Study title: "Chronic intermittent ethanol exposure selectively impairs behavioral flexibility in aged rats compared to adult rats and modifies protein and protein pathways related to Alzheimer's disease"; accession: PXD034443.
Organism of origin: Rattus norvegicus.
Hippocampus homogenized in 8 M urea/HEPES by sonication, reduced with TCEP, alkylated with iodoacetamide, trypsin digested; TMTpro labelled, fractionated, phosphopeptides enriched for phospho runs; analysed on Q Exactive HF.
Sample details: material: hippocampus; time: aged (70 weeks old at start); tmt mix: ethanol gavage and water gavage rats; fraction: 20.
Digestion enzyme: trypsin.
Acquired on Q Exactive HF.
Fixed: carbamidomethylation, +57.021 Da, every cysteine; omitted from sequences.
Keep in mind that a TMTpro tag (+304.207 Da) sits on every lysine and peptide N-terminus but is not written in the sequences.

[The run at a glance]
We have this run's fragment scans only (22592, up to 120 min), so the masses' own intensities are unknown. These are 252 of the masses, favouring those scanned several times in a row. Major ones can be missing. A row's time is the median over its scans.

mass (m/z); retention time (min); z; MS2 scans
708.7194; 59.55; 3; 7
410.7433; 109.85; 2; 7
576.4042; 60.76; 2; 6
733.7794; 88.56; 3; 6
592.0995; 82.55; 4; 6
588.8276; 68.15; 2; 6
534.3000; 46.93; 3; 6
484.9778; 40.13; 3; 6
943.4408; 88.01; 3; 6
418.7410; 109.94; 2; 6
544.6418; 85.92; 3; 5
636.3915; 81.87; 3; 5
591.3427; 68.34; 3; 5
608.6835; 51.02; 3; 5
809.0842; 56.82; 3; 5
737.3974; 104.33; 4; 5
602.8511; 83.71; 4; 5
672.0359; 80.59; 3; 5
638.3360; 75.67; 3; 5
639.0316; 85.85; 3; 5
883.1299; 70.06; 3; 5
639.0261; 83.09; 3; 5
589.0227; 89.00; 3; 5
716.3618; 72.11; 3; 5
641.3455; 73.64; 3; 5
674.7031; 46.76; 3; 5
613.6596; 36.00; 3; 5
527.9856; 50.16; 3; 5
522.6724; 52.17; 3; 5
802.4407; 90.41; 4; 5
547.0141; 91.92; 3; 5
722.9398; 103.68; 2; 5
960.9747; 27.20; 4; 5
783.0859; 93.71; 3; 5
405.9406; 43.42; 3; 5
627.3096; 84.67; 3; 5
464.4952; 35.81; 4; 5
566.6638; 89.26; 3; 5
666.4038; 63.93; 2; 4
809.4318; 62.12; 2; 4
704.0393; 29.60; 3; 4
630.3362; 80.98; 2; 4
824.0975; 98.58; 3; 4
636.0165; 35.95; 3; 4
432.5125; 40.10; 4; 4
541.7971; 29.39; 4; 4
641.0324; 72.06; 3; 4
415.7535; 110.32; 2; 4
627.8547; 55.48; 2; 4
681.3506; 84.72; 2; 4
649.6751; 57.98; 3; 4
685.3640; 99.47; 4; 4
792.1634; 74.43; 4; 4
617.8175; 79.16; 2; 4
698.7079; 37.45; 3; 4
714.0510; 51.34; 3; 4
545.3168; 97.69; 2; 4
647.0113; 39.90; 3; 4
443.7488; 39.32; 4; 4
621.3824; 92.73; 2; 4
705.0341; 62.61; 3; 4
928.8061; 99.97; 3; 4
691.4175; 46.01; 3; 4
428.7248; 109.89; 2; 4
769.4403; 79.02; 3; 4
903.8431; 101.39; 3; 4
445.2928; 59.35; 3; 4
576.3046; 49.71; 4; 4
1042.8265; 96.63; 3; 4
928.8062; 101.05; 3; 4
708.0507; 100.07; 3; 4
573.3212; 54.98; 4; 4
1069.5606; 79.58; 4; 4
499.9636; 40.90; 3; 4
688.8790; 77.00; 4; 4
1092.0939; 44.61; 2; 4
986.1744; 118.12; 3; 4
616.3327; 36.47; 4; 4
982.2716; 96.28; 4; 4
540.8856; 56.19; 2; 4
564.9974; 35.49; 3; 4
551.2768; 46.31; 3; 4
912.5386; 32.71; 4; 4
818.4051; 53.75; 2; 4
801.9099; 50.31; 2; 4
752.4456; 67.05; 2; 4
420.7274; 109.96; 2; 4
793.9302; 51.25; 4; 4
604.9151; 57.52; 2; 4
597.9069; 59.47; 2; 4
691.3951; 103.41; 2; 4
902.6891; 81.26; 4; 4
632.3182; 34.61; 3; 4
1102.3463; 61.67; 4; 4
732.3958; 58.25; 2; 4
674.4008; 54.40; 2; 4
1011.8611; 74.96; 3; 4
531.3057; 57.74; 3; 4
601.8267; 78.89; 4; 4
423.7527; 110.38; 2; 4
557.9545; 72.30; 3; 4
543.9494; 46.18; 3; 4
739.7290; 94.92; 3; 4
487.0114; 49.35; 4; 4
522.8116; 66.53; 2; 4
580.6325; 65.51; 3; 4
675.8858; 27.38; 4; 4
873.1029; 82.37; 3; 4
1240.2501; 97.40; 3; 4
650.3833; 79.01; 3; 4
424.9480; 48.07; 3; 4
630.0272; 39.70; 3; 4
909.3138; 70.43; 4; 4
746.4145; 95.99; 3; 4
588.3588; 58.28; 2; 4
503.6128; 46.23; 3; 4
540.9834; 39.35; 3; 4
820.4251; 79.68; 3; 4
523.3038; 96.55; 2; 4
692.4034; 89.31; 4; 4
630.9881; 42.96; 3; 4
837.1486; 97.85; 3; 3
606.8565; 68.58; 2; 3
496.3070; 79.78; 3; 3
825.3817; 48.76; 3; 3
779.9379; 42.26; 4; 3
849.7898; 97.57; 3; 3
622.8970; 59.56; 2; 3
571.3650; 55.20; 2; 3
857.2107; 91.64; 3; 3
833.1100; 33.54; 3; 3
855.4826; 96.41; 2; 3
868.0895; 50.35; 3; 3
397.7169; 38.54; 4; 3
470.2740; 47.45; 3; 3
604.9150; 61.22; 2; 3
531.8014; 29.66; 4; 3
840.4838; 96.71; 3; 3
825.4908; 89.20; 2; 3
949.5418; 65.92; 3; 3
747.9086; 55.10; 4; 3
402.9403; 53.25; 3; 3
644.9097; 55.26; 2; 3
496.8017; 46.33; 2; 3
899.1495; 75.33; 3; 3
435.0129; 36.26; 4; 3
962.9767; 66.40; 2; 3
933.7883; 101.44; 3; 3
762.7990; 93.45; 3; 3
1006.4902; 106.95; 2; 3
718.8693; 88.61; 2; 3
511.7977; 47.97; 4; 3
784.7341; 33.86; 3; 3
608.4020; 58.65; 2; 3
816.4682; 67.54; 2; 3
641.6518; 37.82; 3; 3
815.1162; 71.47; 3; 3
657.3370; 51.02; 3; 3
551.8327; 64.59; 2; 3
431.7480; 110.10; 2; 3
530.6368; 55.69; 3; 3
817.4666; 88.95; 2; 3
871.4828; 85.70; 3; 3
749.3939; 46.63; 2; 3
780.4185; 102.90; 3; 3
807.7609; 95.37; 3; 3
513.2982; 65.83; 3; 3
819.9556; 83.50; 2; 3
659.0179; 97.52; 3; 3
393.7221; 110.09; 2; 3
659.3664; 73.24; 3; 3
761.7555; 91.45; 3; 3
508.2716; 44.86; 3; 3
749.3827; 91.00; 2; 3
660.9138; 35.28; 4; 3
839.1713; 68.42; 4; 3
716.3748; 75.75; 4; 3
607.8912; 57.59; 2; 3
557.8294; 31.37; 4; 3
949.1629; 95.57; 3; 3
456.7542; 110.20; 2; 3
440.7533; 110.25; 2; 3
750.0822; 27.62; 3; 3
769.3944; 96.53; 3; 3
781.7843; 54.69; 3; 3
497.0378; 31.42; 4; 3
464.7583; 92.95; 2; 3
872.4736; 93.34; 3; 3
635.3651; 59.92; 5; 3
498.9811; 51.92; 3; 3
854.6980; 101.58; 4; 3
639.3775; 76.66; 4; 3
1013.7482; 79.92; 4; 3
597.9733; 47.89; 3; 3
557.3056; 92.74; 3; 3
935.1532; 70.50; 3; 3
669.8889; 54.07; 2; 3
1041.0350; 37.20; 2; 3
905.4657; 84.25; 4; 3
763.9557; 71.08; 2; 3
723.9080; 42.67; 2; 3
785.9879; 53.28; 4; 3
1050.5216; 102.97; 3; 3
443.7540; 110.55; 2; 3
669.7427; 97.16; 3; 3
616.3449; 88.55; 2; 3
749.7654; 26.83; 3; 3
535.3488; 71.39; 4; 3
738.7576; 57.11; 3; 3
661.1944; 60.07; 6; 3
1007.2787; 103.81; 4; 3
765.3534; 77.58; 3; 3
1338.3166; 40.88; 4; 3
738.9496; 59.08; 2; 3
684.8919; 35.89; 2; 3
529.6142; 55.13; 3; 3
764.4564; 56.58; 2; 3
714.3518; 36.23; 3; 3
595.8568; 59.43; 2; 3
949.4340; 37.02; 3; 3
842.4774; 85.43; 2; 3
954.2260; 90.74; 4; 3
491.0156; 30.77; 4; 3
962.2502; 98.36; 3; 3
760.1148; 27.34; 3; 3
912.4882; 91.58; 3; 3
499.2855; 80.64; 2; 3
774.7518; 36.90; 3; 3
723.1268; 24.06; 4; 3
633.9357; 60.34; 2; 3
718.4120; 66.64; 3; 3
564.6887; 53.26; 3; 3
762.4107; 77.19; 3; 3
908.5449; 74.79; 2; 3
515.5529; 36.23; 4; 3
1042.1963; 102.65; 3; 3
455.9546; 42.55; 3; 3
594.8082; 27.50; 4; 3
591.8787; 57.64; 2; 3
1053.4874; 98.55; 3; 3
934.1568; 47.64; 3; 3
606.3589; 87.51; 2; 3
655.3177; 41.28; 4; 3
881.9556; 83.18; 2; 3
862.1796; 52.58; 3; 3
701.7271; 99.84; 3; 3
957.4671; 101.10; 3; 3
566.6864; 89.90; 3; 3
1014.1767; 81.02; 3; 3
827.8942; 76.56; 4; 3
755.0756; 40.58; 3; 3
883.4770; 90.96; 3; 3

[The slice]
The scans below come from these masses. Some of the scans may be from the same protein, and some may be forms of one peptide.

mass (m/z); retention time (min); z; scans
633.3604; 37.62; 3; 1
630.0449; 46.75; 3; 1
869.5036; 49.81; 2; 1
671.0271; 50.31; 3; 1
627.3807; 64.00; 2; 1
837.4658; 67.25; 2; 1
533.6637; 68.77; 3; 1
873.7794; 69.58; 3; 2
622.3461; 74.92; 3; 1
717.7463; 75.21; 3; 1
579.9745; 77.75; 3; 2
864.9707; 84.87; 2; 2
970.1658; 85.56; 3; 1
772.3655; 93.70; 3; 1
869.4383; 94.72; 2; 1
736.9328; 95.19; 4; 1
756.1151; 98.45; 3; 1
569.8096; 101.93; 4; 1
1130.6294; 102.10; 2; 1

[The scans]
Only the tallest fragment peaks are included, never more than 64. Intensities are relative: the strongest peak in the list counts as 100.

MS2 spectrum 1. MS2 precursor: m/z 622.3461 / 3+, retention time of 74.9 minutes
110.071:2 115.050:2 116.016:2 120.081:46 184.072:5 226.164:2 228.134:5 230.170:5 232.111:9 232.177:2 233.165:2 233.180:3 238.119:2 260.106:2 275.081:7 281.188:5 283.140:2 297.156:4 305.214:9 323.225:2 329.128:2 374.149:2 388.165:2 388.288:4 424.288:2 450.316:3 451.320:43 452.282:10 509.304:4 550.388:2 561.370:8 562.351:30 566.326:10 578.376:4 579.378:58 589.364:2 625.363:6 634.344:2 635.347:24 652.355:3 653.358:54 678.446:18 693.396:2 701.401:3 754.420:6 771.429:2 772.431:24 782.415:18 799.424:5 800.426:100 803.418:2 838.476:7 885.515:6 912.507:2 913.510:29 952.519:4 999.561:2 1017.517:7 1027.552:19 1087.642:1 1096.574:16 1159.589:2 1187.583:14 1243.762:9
Peak assignments: 451.32 = y1 +K, 226.16 = y1(2+), 579.38 = y2 +Q, 678.45 = y3 +V, 838.48 = y4 +C, 952.52 = y5 +N, 452.28 = b1 +F, 509.30 = b2 +G, 566.33 = b3 +G, 653.36 = b4 +S, 800.43 = b5 +F, 913.51 = b6 +L, 1027.55 = b7 +N, 1187.58 = b8 +C, 561.37 = y2-18, 562.35 = y2-17, 635.35 = b4-18, 782.42 = b5-18, 424.29 = a1, 625.36 = a4, 772.43 = a5, 885.52 = a6, 999.56 = a7, 1159.59 = a8, 115.05 = GG internal, 228.13 = LN internal, 232.11 = CV-28 internal, 260.11 = CV internal, 275.08 = NC internal, 374.15 = NCV internal, 388.17 = LNC internal, 120.08 = immonium F, 305.21 = whole tag
Best hit: FGGSFLNCVQK 99%

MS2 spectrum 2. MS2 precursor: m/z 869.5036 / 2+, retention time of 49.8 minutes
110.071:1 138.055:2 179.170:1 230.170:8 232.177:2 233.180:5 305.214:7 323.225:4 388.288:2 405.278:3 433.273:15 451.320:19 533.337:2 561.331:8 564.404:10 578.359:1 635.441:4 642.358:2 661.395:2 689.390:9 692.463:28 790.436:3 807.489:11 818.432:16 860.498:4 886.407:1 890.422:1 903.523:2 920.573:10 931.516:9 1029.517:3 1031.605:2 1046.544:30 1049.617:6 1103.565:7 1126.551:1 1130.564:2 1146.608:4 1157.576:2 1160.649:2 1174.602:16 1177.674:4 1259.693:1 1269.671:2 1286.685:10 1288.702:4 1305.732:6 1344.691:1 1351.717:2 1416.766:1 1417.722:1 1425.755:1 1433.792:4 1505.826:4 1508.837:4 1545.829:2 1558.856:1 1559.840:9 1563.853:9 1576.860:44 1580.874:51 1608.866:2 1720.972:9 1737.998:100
Peak assignments: 451.32 = y1 +K, 564.40 = y2 +L, 635.44 = y3 +A, 692.46 = y4 +G, 807.49 = y5 +D, 920.57 = y6 +L, 1049.62 = y7 +E, 1177.67 = y8 +Q, 1305.73 = y9 +Q, 433.27 = b1 +Q, 561.33 = b2 +Q, 689.39 = b3 +Q, 818.43 = b4 +E, 931.52 = b5 +L, 1046.54 = b6 +D, 1103.57 = b7 +G, 1174.60 = b8 +A, 1031.61 = y7-18, 1160.65 = y8-17, 1288.70 = y9-17, 1029.52 = b6-17, 1157.58 = b8-17, 1269.67 = b9-18, 405.28 = a1, 533.34 = a2, 661.40 = a3, 790.44 = a4, 903.52 = a5, 1146.61 = a8, 860.50 = prec-18(2+), 1738.00 = prec, 305.21 = whole tag
Best hit: QQQELDGALK 99%

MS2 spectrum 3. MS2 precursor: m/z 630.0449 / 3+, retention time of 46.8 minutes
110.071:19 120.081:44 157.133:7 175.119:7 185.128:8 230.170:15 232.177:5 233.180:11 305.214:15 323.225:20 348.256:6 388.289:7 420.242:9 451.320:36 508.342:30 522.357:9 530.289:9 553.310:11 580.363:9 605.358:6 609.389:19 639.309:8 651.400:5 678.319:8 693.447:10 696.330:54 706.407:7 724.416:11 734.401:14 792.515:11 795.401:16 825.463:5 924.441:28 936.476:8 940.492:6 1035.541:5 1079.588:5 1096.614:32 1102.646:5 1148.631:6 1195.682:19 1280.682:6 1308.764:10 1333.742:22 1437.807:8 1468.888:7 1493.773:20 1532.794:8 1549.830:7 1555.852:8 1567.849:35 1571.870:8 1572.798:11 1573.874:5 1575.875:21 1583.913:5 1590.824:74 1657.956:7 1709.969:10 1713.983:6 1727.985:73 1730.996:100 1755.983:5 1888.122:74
Peak assignments: 451.32 = y1 +K, 580.36 = y2 +E, 693.45 = y3 +L, 792.52 = y4 +V, 1468.89 = y7 +EKD, 420.24 = b1 +D, 1096.61 = b4 +EKD, 1195.68 = b5 +V, 1308.76 = b6 +L, 1437.81 = b7 +E, 1079.59 = b4-17, 1888.12 = prec, 305.21 = whole tag
Best hit: DEKDVLEK 90%

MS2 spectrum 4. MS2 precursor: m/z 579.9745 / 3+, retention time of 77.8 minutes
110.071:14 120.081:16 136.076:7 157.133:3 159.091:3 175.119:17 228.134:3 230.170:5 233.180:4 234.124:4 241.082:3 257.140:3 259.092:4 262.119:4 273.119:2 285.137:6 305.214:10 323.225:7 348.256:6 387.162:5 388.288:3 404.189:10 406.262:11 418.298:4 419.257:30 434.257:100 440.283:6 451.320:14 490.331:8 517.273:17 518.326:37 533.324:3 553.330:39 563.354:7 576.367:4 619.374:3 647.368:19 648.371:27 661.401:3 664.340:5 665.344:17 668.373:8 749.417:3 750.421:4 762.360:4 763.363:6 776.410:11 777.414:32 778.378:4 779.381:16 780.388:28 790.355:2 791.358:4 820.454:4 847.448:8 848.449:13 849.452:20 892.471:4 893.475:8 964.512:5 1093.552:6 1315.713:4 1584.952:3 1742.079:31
Peak assignments: 175.12 = y1 +R, 404.19 = y3 +ND, 517.27 = y4 +I, 664.34 = y5 +F, 778.38 = y6 +N, 419.26 = b1 +N, 518.33 = b2 +V, 647.37 = b3 +E, 776.41 = b4 +E, 847.45 = b5 +A, 273.12 = y2-17, 387.16 = y3-17, 490.33 = a2, 619.37 = a3, 120.08 = immonium F, 305.21 = whole tag
Best hit: NVEEAINFINDR 99%

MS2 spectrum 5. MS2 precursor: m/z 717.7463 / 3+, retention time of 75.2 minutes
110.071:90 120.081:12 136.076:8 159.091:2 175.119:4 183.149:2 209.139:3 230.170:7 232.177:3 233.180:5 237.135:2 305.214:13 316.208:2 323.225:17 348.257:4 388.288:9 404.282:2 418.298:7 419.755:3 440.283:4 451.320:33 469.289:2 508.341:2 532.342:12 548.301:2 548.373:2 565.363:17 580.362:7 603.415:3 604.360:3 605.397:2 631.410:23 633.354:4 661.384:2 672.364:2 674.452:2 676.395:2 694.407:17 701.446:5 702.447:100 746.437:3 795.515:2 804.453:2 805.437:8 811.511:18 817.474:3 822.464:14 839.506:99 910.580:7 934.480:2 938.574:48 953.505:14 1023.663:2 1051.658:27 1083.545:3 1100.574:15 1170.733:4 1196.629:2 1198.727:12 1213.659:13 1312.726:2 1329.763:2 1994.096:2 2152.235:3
Peak assignments: 451.32 = y1 +K, 565.36 = y2 +N, 694.41 = y3 +E, 822.46 = y4 +Q, 953.51 = y5 +M, 1100.57 = y6 +F, 1213.66 = y7 +L, 1312.73 = y8 +V, 418.30 = b1 +L, 532.34 = b2 +N, 631.41 = b3 +V, 702.45 = b4 +A, 839.51 = b5 +H, 938.57 = b6 +V, 1051.66 = b7 +L, 1198.73 = b8 +F, 1329.76 = b9 +M, 676.40 = y3-18, 804.45 = y4-18, 805.44 = y4-17, 1083.55 = y6-17, 1196.63 = y7-17, 603.42 = a3, 674.45 = a4, 811.51 = a5, 910.58 = a6, 1023.66 = a7, 1170.73 = a8, 209.14 = HV-28 internal, 237.14 = HV internal, 110.07 = immonium H, 120.08 = immonium F, 305.21 = whole tag
Best hit: LNVAHVLFMQENK 99%

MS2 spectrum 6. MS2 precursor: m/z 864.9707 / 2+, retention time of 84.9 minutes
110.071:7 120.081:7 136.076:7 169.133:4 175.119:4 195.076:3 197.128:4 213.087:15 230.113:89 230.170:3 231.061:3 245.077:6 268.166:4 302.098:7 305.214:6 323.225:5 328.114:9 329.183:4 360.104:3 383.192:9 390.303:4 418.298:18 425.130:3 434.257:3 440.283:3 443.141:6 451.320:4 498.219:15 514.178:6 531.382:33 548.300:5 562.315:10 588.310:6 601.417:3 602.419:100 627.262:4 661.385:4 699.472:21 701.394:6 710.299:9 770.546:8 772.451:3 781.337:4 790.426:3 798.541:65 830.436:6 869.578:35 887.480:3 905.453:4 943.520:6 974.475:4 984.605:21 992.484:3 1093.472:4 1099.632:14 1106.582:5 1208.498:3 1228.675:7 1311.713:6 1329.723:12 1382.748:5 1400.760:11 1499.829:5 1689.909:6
Peak assignments: 230.11 = y2 +PN, 329.18 = y3 +V, 418.30 = b1 +L, 531.38 = b2 +I, 602.42 = b3 +A, 699.47 = b4 +P, 798.54 = b5 +V, 869.58 = b6 +A, 984.61 = b7 +D, 1099.63 = b8 +D, 1228.68 = b9 +E, 1329.72 = b10 +T, 1400.76 = b11 +A, 1499.83 = b12 +V, 213.09 = y2-17, 383.19 = y4-17, 1311.71 = b10-18, 1382.75 = b11-18, 390.30 = a1, 770.55 = a5, 169.13 = PV-28 internal, 197.13 = PV internal, 231.06 = DD internal, 245.08 = DE internal, 268.17 = APV internal, 302.10 = ADD internal, 360.10 = DDE internal, 498.22 = PVADD internal, 627.26 = PVADDE internal, 305.21 = whole tag
Best hit: LIAPVADDETAVPN 99%

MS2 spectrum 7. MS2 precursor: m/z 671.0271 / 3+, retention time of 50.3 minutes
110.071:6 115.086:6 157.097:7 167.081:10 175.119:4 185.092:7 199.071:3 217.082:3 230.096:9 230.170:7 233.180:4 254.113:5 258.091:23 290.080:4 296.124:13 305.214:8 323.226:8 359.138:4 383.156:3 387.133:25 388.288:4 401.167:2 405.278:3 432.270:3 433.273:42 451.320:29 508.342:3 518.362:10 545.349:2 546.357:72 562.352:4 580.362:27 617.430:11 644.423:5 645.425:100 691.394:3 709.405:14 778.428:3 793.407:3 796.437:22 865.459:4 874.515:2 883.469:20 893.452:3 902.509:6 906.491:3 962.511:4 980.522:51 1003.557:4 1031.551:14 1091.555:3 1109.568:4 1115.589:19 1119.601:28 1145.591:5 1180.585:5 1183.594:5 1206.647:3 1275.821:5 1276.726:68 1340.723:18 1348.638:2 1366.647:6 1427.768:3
Peak assignments: 451.32 = y1 +K, 580.36 = y2 +E, 709.41 = y3 +E, 796.44 = y4 +S, 883.47 = y5 +S, 980.52 = y6 +P, 1109.57 = y7 +E, 1366.65 = y9 +PC, 433.27 = b1 +Q, 546.36 = b2 +I, 645.43 = b3 +V, 902.51 = b5 +PC, 1031.55 = b6 +E, 562.35 = y2-18, 691.39 = y3-18, 778.43 = y4-18, 865.46 = y5-18, 962.51 = y6-18, 1091.56 = y7-18, 1348.64 = y9-18, 405.28 = a1, 518.36 = a2, 617.43 = a3, 874.52 = a5, 1003.56 = a6, 157.10 = PS-28 internal, 167.08 = PS-18 internal, 185.09 = PS internal, 199.07 = SE-18 internal, 217.08 = SE internal, 230.10 = PC-28 internal, 258.09 = PC internal, 290.08 = CE internal, 387.13 = PCE internal, 401.17 = EPSS internal, 305.21 = whole tag
Best hit: QIVPCEPSSEEK 99%

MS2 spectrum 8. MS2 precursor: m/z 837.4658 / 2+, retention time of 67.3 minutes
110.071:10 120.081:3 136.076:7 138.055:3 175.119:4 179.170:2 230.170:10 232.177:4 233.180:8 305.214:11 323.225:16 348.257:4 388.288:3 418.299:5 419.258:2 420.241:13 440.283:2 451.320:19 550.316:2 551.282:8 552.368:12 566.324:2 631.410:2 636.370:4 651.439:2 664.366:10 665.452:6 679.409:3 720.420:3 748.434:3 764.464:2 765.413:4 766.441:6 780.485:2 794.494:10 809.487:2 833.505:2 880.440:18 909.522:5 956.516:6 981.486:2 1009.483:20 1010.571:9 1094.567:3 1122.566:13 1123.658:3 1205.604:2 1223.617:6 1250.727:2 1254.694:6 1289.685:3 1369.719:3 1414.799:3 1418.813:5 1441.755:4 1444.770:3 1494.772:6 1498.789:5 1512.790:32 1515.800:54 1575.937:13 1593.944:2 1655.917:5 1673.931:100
Peak assignments: 451.32 = y1 +K, 552.37 = y2 +T, 665.45 = y3 +I, 794.49 = y4 +E, 909.52 = y5 +D, 1010.57 = y6 +T, 1123.66 = y7 +L, 1254.69 = y8 +M, 420.24 = b1 +D, 551.28 = b2 +M, 664.37 = b3 +L, 765.41 = b4 +T, 880.44 = b5 +D, 1009.48 = b6 +E, 1122.57 = b7 +I, 1223.62 = b8 +T, 1205.60 = b8-18, 636.37 = a3, 981.49 = a6, 1094.57 = a7, 1673.93 = prec, 305.21 = whole tag
Best hit: DMLTDEITK 99%

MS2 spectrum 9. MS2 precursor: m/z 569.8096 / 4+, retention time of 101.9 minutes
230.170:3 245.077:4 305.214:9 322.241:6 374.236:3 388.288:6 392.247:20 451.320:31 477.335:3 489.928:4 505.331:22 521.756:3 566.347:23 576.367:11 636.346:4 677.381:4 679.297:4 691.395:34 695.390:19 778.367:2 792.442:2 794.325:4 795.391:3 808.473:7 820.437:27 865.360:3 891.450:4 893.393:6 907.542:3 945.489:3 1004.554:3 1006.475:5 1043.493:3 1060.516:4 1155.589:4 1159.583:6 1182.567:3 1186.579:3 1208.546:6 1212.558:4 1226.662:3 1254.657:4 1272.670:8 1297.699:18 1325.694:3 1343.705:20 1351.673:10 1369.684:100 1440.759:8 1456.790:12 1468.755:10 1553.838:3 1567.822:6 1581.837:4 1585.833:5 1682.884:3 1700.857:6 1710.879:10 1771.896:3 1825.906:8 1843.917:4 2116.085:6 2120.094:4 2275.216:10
Peak assignments: 451.32 = y1 +K, 566.35 = y2 +D, 695.39 = y3 +E, 808.47 = y4 +L, 907.54 = y5 +V, 1060.52 = y6 +D(ca), 1159.58 = y7 +V, 1272.67 = y8 +L, 1343.71 = y9 +A, 1456.79 = y10 +L, 1585.83 = y11 +E, 1700.86 = y12 +D, 1771.90 = y13 +A, 392.25 = b1 +S, 505.33 = b2 +L, 576.37 = b3 +A, 691.40 = b4 +D, 820.44 = b5 +E, 1004.55 = b7 +LA, 1369.68 = b10 +LVD(ca), 1468.76 = b11 +V, 1581.84 = b12 +L, 1710.88 = b13 +E, 1825.91 = b14 +D, 677.38 = y3-18, 1043.49 = y6-17, 521.76 = y6-18(2+), 1254.66 = y8-18, 1325.69 = y9-18, 1567.82 = y11-18, 1351.67 = b10-18, 477.34 = a2, 792.44 = a5, 1440.76 = a11, 1553.84 = a12, 1682.88 = a13, 245.08 = DE internal, 305.21 = whole tag
Best hit: SLADELALVDVLEDK plus a calcium ion in place of two protons (+37.947 Da), site not determined 90%

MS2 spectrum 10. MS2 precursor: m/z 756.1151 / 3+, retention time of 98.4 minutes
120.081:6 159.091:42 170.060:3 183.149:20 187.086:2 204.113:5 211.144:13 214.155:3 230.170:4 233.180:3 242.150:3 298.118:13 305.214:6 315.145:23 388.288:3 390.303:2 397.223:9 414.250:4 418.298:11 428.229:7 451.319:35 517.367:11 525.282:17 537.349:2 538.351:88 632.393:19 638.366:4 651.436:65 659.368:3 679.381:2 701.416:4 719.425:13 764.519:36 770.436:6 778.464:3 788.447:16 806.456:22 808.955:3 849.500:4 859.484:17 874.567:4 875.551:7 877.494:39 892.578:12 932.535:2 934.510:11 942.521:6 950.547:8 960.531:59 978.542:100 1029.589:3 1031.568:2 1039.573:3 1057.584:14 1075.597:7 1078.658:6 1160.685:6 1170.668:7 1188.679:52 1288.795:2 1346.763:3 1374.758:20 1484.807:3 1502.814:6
Peak assignments: 451.32 = y1 +K, 538.35 = y2 +S, 651.44 = y3 +I, 764.52 = y4 +L, 892.58 = y5 +Q, 1078.66 = y6 +W, 1288.80 = y8 +PI, 418.30 = b1 +L, 517.37 = b2 +V, 632.39 = b3 +D, 719.43 = b4 +S, 806.46 = b5 +S, 877.49 = b6 +A, 978.54 = b7 +T, 1075.60 = b8 +P, 1188.68 = b9 +I, 1374.76 = b10 +W, 1502.81 = b11 +Q, 874.57 = y5-18, 875.55 = y5-17, 701.42 = b4-18, 788.45 = b5-18, 859.48 = b6-18, 960.53 = b7-18, 1057.58 = b8-18, 1170.67 = b9-18, 1484.81 = b11-18, 390.30 = a1, 778.46 = a5, 849.50 = a6, 950.55 = a7, 1160.69 = a9, 1346.76 = a10, 183.15 = PI-28 internal, 211.14 = PI internal, 214.16 = QL-28 internal, 242.15 = QL internal, 315.15 = WQ internal, 397.22 = PIW internal, 428.23 = IWQ internal, 525.28 = PIWQ internal, 638.37 = PIWQL internal, 159.09 = immonium W, 305.21 = whole tag
Best hit: LVDSSATPIWQLISK 99%

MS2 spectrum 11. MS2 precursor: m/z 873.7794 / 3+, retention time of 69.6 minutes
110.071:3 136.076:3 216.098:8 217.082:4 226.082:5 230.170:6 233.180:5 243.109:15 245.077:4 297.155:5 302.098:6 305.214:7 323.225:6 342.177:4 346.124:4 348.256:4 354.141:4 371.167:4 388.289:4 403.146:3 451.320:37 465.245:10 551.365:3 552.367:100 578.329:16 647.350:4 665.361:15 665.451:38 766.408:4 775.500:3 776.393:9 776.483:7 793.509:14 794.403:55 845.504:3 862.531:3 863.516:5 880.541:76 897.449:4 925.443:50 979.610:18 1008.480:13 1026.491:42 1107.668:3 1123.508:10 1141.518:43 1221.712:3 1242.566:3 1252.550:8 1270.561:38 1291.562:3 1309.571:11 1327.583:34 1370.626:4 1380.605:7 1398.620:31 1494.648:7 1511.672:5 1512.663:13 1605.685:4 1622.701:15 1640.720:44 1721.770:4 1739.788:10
Peak assignments: 451.32 = y1 +K, 552.37 = y2 +T, 665.45 = y3 +I, 793.51 = y4 +Q, 880.54 = y5 +S, 979.61 = y6 +V, 1107.67 = y7 +Q, 1221.71 = y8 +N, 465.25 = b1 +C, 578.33 = b2 +L, 665.36 = b3 +S, 794.40 = b4 +E, 925.44 = b5 +M, 1026.49 = b6 +T, 1141.52 = b7 +D, 1270.56 = b8 +E, 1327.58 = b9 +G, 1398.62 = b10 +A, 1512.66 = b11 +N, 1640.72 = b12 +Q, 1739.79 = b13 +V, 775.50 = y4-18, 776.48 = y4-17, 862.53 = y5-18, 863.52 = y5-17, 647.35 = b3-18, 776.39 = b4-18, 1008.48 = b6-18, 1123.51 = b7-18, 1252.55 = b8-18, 1309.57 = b9-18, 1380.61 = b10-18, 1494.65 = b11-18, 1622.70 = b12-18, 1721.77 = b13-18, 766.41 = a4, 897.45 = a5, 1242.57 = a8, 1370.63 = a10, 216.10 = SQ internal, 217.08 = SE internal, 243.11 = NQ internal, 245.08 = DE internal, 302.10 = DEG internal, 342.18 = NQV internal, 346.12 = TDE internal, 371.17 = GANQ internal, 403.15 = TDEG internal, 305.21 = whole tag
Best hit: CLSEMTDEGANQVSQITK 99%

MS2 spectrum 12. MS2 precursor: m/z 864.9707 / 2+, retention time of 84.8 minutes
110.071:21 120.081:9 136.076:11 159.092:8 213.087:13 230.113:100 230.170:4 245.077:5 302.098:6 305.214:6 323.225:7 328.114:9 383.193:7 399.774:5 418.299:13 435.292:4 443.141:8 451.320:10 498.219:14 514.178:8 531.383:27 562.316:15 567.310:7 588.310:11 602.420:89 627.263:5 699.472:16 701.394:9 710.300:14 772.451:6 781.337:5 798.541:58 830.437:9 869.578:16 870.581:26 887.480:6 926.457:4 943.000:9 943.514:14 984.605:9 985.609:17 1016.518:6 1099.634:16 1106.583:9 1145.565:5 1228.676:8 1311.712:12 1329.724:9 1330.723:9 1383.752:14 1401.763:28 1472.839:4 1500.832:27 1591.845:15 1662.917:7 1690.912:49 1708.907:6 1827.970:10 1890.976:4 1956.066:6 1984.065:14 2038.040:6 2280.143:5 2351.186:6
Same precursor as scan 6 and at about the same time. Shared peaks include that scan's b4, b5, b6, b7, b8, b9, b10 and y2.
Peak assignments: 230.11 = y2 +PN, 418.30 = b1 +L, 531.38 = b2 +I, 602.42 = b3 +A, 699.47 = b4 +P, 798.54 = b5 +V, 869.58 = b6 +A, 984.61 = b7 +D, 1099.63 = b8 +D, 1228.68 = b9 +E, 1329.72 = b10 +T, 213.09 = y2-17, 383.19 = y4-17, 1311.71 = b10-18, 245.08 = DE internal, 302.10 = ADD internal, 498.22 = PVADD internal, 627.26 = PVADDE internal, 305.21 = whole tag, 1330.72 = b10 isotope
Best hit: LIAPVADDETAVPN 99%

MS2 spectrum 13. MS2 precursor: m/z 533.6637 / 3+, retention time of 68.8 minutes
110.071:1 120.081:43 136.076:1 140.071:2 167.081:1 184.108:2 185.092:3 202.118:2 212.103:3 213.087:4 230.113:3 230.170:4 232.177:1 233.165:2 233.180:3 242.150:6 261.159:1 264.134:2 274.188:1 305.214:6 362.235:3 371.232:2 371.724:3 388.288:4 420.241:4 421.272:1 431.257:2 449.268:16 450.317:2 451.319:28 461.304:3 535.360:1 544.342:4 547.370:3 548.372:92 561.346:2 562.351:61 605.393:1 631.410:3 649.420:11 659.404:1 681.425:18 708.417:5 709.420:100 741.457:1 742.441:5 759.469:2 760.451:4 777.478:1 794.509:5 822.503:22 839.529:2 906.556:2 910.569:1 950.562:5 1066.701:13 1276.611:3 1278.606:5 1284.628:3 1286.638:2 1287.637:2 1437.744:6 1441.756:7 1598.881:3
Peak assignments: 451.32 = y1 +K, 548.37 = y2 +P, 649.42 = y3 +T, 777.48 = y4 +Q, 362.24 = b1 +G, 449.27 = b2 +S, 562.35 = b3 +L, 709.42 = b4 +F, 822.50 = b5 +L, 950.56 = b6 +Q, 631.41 = y3-18, 759.47 = y4-18, 760.45 = y4-17, 431.26 = b2-18, 544.34 = b3-18, 421.27 = a2, 681.43 = a4, 794.51 = a5, 202.12 = QT-28 internal, 212.10 = QT-18 internal, 230.11 = QT internal, 233.17 = LF-28 internal, 242.15 = LQ internal, 261.16 = LF internal, 120.08 = immonium F, 305.21 = whole tag
Best hit: GSLFLQTPK 99%

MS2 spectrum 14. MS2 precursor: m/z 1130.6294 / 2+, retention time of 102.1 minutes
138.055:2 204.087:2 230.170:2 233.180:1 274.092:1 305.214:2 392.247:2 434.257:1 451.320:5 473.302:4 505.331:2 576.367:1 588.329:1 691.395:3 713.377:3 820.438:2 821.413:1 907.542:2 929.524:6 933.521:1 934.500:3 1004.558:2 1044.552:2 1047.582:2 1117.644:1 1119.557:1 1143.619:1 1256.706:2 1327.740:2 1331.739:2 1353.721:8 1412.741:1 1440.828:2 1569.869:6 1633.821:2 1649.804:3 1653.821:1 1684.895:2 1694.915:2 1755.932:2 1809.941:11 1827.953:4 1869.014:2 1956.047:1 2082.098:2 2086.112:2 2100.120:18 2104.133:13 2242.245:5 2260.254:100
Relative to scan 9, the neutral mass is about 15.97 Da lighter. The peaks in common include scan 9's b1, b2, b3, b4, b5, b7, y1 and y5. Moved by the same mass: scan 9's b10 to 1353.72, b13 to 1694.92, b14 to 1809.94, y6 to 1044.55, y7 to 1143.62.
Peak assignments: 451.32 = y1 +K, 907.54 = y5, 1044.55 = y6 +D(na), 1143.62 = y7 +V, 1256.71 = y8 +L, 1327.74 = y9 +A, 1440.83 = y10 +L, 1569.87 = y11 +E, 1684.90 = y12 +D, 1755.93 = y13 +A, 1869.01 = y14 +L, 392.25 = b1 +S, 505.33 = b2 +L, 576.37 = b3 +A, 691.40 = b4 +D, 820.44 = b5 +E, 933.52 = b6 +L, 1004.56 = b7 +A, 1117.64 = b8 +L, 1353.72 = b10 +VD(na), 1694.92 = b13 +VLE, 1809.94 = b14 +D, 2260.25 = prec, 305.21 = whole tag
Best hit: SLADELALVDVLEDK, carrying a sodium ion in place of a proton (+21.982 Da) at an undetermined site 90%

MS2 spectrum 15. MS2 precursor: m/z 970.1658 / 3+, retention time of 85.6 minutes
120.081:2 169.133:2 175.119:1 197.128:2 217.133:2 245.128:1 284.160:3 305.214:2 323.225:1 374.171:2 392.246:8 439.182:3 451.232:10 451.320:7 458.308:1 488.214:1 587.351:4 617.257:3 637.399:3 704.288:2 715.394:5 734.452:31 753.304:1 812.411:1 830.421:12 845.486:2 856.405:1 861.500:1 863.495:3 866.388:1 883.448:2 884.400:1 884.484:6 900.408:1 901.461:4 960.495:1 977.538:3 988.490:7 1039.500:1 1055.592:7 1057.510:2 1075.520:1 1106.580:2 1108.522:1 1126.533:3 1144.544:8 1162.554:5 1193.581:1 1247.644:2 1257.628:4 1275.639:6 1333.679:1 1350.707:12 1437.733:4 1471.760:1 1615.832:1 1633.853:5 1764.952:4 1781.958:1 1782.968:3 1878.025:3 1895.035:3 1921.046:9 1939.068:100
Peak assignments: 451.32 = y1 +K, 637.40 = y2 +W, 734.45 = y3 +P, 863.50 = y4 +E, 977.54 = y5 +N, 1106.58 = y6 +E, 1350.71 = y8 +PF, 1437.73 = y9 +S, 1633.85 = y11 +PV, 392.25 = b1 +S, 715.39 = b4 +PPE, 830.42 = b5 +D, 901.46 = b6 +A, 988.49 = b7 +S, 1075.52 = b8 +S, 1162.55 = b9 +S, 1275.64 = b10 +L, 1471.76 = b12 +PV, 845.49 = y4-18, 1333.68 = y8-17, 1615.83 = y11-18, 812.41 = b5-18, 883.45 = b6-18, 1057.51 = b8-18, 1144.54 = b9-18, 1257.63 = b10-18, 960.50 = a7, 1247.64 = a10, 169.13 = PV-28 internal, 197.13 = PV internal, 217.13 = PF-28 internal, 245.13 = PF internal, 284.16 = PVS internal, 374.17 = PFE internal, 439.18 = PPED internal, 488.21 = PFEN internal, 617.26 = PFENE internal, 120.08 = immonium F, 305.21 = whole tag
Best hit: SPPEDASSSLPVSPFENEPWK 99%

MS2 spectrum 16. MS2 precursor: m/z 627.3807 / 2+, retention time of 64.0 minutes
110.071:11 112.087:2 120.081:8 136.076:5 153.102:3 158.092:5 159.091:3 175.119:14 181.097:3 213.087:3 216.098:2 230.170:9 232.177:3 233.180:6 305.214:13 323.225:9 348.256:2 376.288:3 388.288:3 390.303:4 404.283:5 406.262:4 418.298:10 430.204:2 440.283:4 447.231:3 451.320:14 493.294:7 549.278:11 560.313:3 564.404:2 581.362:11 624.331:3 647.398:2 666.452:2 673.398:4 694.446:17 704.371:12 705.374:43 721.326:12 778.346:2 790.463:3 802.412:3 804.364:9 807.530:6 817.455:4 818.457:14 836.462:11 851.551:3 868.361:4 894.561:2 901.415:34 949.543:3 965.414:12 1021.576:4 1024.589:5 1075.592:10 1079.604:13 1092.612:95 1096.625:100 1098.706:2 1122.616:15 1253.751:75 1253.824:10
Peak assignments: 175.12 = y1 +R, 447.23 = y4 +SQG, 560.31 = y5 +I, 673.40 = y6 +L, 836.46 = y7 +Y, 418.30 = b1 +L, 581.36 = b2 +Y, 694.45 = b3 +L, 807.53 = b4 +I, 894.56 = b5 +S, 158.09 = y1-17, 430.20 = y4-17, 818.46 = y7-18, 390.30 = a1, 666.45 = a3, 1253.75 = prec, 112.09 = immonium R-17, 136.08 = immonium Y, 305.21 = whole tag
Best hit: LYLISQGR 99%

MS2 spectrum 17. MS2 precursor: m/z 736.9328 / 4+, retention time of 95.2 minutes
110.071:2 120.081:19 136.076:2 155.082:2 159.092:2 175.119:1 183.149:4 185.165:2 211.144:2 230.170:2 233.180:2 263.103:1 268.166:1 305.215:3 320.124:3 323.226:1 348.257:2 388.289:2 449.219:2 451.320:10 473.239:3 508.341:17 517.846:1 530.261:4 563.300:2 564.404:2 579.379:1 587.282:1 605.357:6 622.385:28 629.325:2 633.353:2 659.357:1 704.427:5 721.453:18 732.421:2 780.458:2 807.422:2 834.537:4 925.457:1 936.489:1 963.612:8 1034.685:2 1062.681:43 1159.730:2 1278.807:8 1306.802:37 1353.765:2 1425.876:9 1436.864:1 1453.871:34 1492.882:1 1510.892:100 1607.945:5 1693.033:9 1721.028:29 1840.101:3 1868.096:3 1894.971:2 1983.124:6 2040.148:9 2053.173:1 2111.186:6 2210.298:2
Peak assignments: 451.32 = y1 +K, 508.34 = y2 +G, 622.39 = y3 +N, 721.45 = y4 +V, 834.54 = y5 +I, 963.61 = b3 +KPE, 1062.68 = b4 +V, 1159.73 = b5 +P, 1306.80 = b6 +F, 1453.87 = b7 +F, 1510.89 = b8 +G, 1607.95 = b9 +P, 1721.03 = b10 +L, 1868.10 = b11 +F, 1983.12 = b12 +D, 2040.15 = b13 +G, 2111.19 = b14 +A, 605.36 = y3-17, 704.43 = y4-17, 1492.88 = b8-18, 1034.69 = a4, 1278.81 = a6, 1425.88 = a7, 1693.03 = a10, 1840.10 = a11, 155.08 = GP internal, 183.15 = PL-28 internal, 211.14 = PL internal, 263.10 = FD internal, 268.17 = GPL internal, 320.12 = FDG internal, 449.22 = PFFG internal, 473.24 = EVPF internal, 530.26 = PLFDG internal, 659.36 = PFFGPL internal, 120.08 = immonium F, 305.22 = whole tag
Best hit: KPEVPFFGPLFDGAIVNGK 99%

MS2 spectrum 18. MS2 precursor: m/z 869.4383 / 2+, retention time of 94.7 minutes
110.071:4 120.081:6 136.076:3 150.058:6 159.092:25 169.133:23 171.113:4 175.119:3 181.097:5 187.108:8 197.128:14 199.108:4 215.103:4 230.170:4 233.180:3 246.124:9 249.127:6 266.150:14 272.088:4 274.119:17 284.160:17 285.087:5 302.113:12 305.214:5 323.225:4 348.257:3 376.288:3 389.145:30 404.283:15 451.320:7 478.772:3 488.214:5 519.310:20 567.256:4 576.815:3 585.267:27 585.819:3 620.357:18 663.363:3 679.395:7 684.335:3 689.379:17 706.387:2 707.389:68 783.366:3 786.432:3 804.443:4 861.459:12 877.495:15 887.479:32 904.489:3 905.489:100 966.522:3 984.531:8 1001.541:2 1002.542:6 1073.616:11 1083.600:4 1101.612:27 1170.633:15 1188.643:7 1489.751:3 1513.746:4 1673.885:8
Peak assignments: 150.06 = y1 +M, 249.13 = y2 +V, 404.28 = b1 +V, 519.31 = b2 +D, 620.36 = b3 +T, 707.39 = b4 +S, 804.44 = b5 +P, 905.49 = b6 +T, 1002.54 = b7 +P, 1101.61 = b8 +V, 1188.64 = b9 +S, 1489.75 = b11 +WD, 689.38 = b4-18, 786.43 = b5-18, 887.48 = b6-18, 984.53 = b7-18, 1083.60 = b8-18, 1170.63 = b9-18, 376.29 = a1, 679.40 = a4, 877.50 = a6, 1073.62 = a8, 169.13 = PV-28 internal, 171.11 = PT-28 internal, 181.10 = PT-18 internal, 187.11 = VS internal, 197.13 = PV internal, 199.11 = PT internal, 215.10 = DV internal, 246.12 = SW-28 internal, 266.15 = PVS-18 internal, 274.12 = SW internal, 284.16 = PVS internal, 302.11 = WD internal, 389.15 = SWD internal, 488.21 = VSWD internal, 585.27 = PVSWD internal, 684.34 = PVSWDV internal, 159.09 = immonium W, 305.21 = whole tag
Best hit: VDTSPTPVSWDVM 99%

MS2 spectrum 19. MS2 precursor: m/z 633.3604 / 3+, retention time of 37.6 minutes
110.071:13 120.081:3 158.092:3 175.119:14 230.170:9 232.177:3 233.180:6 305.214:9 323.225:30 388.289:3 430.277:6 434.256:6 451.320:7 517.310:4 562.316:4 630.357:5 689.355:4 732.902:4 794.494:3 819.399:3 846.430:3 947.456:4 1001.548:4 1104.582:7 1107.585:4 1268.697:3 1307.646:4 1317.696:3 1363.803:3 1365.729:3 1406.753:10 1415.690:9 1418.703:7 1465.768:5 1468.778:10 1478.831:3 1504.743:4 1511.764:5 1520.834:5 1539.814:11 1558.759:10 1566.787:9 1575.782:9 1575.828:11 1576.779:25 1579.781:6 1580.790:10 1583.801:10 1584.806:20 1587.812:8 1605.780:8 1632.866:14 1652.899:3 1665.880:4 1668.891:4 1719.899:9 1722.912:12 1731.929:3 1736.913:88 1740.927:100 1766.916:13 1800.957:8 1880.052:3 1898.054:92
Peak assignments: 451.32 = y1 +K, 794.49 = y4 +TIE, 1363.80 = y6 +KD(na), 1478.83 = y7 +D, 1104.58 = b4, 1898.05 = prec, 305.21 = whole tag
Best hit: DDKDTIEK with a sodium ion in place of a proton (+21.982 Da); the site is not settled 40%

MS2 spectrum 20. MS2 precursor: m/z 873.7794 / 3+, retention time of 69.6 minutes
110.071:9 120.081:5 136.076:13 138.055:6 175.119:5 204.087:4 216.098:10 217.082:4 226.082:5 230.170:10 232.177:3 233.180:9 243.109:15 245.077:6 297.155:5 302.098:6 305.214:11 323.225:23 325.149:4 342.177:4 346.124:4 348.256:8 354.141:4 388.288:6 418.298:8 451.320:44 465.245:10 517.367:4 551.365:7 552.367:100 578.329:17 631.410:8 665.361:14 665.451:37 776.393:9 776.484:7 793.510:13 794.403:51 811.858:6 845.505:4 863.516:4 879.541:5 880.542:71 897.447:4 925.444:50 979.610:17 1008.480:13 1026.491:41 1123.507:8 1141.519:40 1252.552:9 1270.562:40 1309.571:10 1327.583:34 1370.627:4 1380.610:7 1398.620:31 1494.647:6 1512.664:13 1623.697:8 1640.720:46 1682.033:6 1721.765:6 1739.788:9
The same precursor as scan 11 and at about the same time. Recurring here: scan 11's b12, b13, y1, y2, y3, y4, y5 and y6.
Peak assignments: 451.32 = y1 +K, 552.37 = y2 +T, 665.45 = y3 +I, 793.51 = y4 +Q, 880.54 = y5 +S, 979.61 = y6 +V, 465.25 = b1 +C, 578.33 = b2 +L, 665.36 = b3 +S, 794.40 = b4 +E, 925.44 = b5 +M, 1026.49 = b6 +T, 1141.52 = b7 +D, 1270.56 = b8 +E, 1327.58 = b9 +G, 1398.62 = b10 +A, 1512.66 = b11 +N, 1640.72 = b12 +Q, 1739.79 = b13 +V, 776.48 = y4-17, 863.52 = y5-17, 776.39 = b4-18, 1008.48 = b6-18, 1123.51 = b7-18, 1252.55 = b8-18, 1309.57 = b9-18, 1380.61 = b10-18, 1494.65 = b11-18, 1623.70 = b12-17, 1721.77 = b13-18, 897.45 = a5, 1370.63 = a10, 216.10 = SQ internal, 217.08 = SE internal, 243.11 = NQ internal, 245.08 = DE internal, 302.10 = DEG internal, 342.18 = NQV internal, 346.12 = TDE internal, 305.21 = whole tag
Best hit: CLSEMTDEGANQVSQITK 99%

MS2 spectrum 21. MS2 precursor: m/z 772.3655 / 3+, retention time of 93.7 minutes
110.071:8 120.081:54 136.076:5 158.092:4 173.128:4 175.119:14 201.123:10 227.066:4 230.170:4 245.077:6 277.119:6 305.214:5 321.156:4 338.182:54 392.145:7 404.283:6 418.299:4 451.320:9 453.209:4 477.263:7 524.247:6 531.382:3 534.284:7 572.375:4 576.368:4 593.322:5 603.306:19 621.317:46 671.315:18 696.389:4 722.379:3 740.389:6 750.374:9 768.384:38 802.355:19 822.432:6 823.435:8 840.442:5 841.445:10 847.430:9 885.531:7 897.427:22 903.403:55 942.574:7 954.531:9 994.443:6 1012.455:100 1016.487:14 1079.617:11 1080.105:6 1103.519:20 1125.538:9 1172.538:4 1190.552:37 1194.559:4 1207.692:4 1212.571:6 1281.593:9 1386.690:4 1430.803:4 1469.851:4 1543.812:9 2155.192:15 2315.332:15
Peak assignments: 175.12 = y1 +R, 338.18 = y2 +Y, 453.21 = y3 +D, 524.25 = y4 +A, 671.32 = y5 +F, 802.36 = y6 +M, 903.40 = y7 +T, 1016.49 = y8 +I, 1103.52 = y9 +S, 1190.55 = y10 +S, 477.26 = b2 +GD, 534.28 = b3 +G, 621.32 = b4 +S, 768.38 = b5 +F, 897.43 = b6 +E, 1012.46 = b7 +D, 1125.54 = b8 +I, 1212.57 = b9 +S, 158.09 = y1-17, 321.16 = y2-17, 1172.54 = y10-18, 603.31 = b4-18, 750.37 = b5-18, 994.44 = b7-18, 1194.56 = b9-18, 1281.59 = b10-18, 593.32 = a4, 740.39 = a5, 173.13 = IS-28 internal, 201.12 = IS internal, 227.07 = ED-18 internal, 245.08 = ED internal, 277.12 = FE internal, 392.15 = FED internal, 120.08 = immonium F, 136.08 = immonium Y, 305.21 = whole tag
Best hit: GDGSFEDISSITMFADYR 99%

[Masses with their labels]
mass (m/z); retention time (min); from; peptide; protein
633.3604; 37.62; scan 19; DDKDTIEK, carrying a sodium ion in place of a proton (+21.982 Da) at an undetermined site (only a guess); Rac1, if the peptide is right
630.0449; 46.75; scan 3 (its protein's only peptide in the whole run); DEKDVLEK; Cracd (rests on one peptide)
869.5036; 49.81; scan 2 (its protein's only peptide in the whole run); QQQELDGALK; Slk (rests on one peptide)
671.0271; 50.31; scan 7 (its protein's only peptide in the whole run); QIVPCEPSSEEK; Spart (rests on one peptide)
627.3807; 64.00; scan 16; LYLISQGR; Focad
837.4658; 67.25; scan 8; DMLTDEITK; Focad
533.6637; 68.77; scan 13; GSLFLQTPK; Ldhb
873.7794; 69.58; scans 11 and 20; CLSEMTDEGANQVSQITK; Focad
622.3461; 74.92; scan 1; FGGSFLNCVQK; Qng1
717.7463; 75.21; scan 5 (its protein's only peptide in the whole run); LNVAHVLFMQENK; Ift70b (or a close relative) (rests on one peptide)
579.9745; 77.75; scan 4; NVEEAINFINDR; Aldh3a2
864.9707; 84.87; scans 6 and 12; LIAPVADDETAVPN; Ldhb
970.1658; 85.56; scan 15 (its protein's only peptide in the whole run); SPPEDASSSLPVSPFENEPWK; Mrps18b (rests on one peptide)
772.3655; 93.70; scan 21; GDGSFEDISSITMFADYR; Qng1
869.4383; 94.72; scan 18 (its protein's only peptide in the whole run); VDTSPTPVSWDVM; Ndufb8 (rests on one peptide)
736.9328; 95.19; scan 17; KPEVPFFGPLFDGAIVNGK; Ralgapa1
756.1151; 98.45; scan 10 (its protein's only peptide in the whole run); LVDSSATPIWQLISK; Ubl4a (rests on one peptide)
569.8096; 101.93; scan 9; SLADELALVDVLEDK with a calcium ion in place of two protons (+37.947 Da); the site is not settled; Ldhb
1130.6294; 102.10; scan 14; SLADELALVDVLEDK plus a sodium ion in place of a proton (+21.982 Da), site not determined; Ldhb

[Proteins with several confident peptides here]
- Scans 1 and 21: 2 peptides of Queuosine 5'-phosphate N-glycosylase/hydrolase (Qng1, A6KAK3). These scans cover residues 163-173 and 224-241 of its 341 residues.
- Scans 6, 9, 12, 13 and 14: 3 peptides of L-lactate dehydrogenase B chain (Ldhb, P42123). These scans cover residues 8-21, 44-58 and 69-77 of its 334 residues.
- Scans 8, 11, 16 and 20: 3 peptides of Focadhesin (Focad, F1LU27). These scans cover residues 936-944, 1556-1573 and 1584-1591 of its 1798 residues.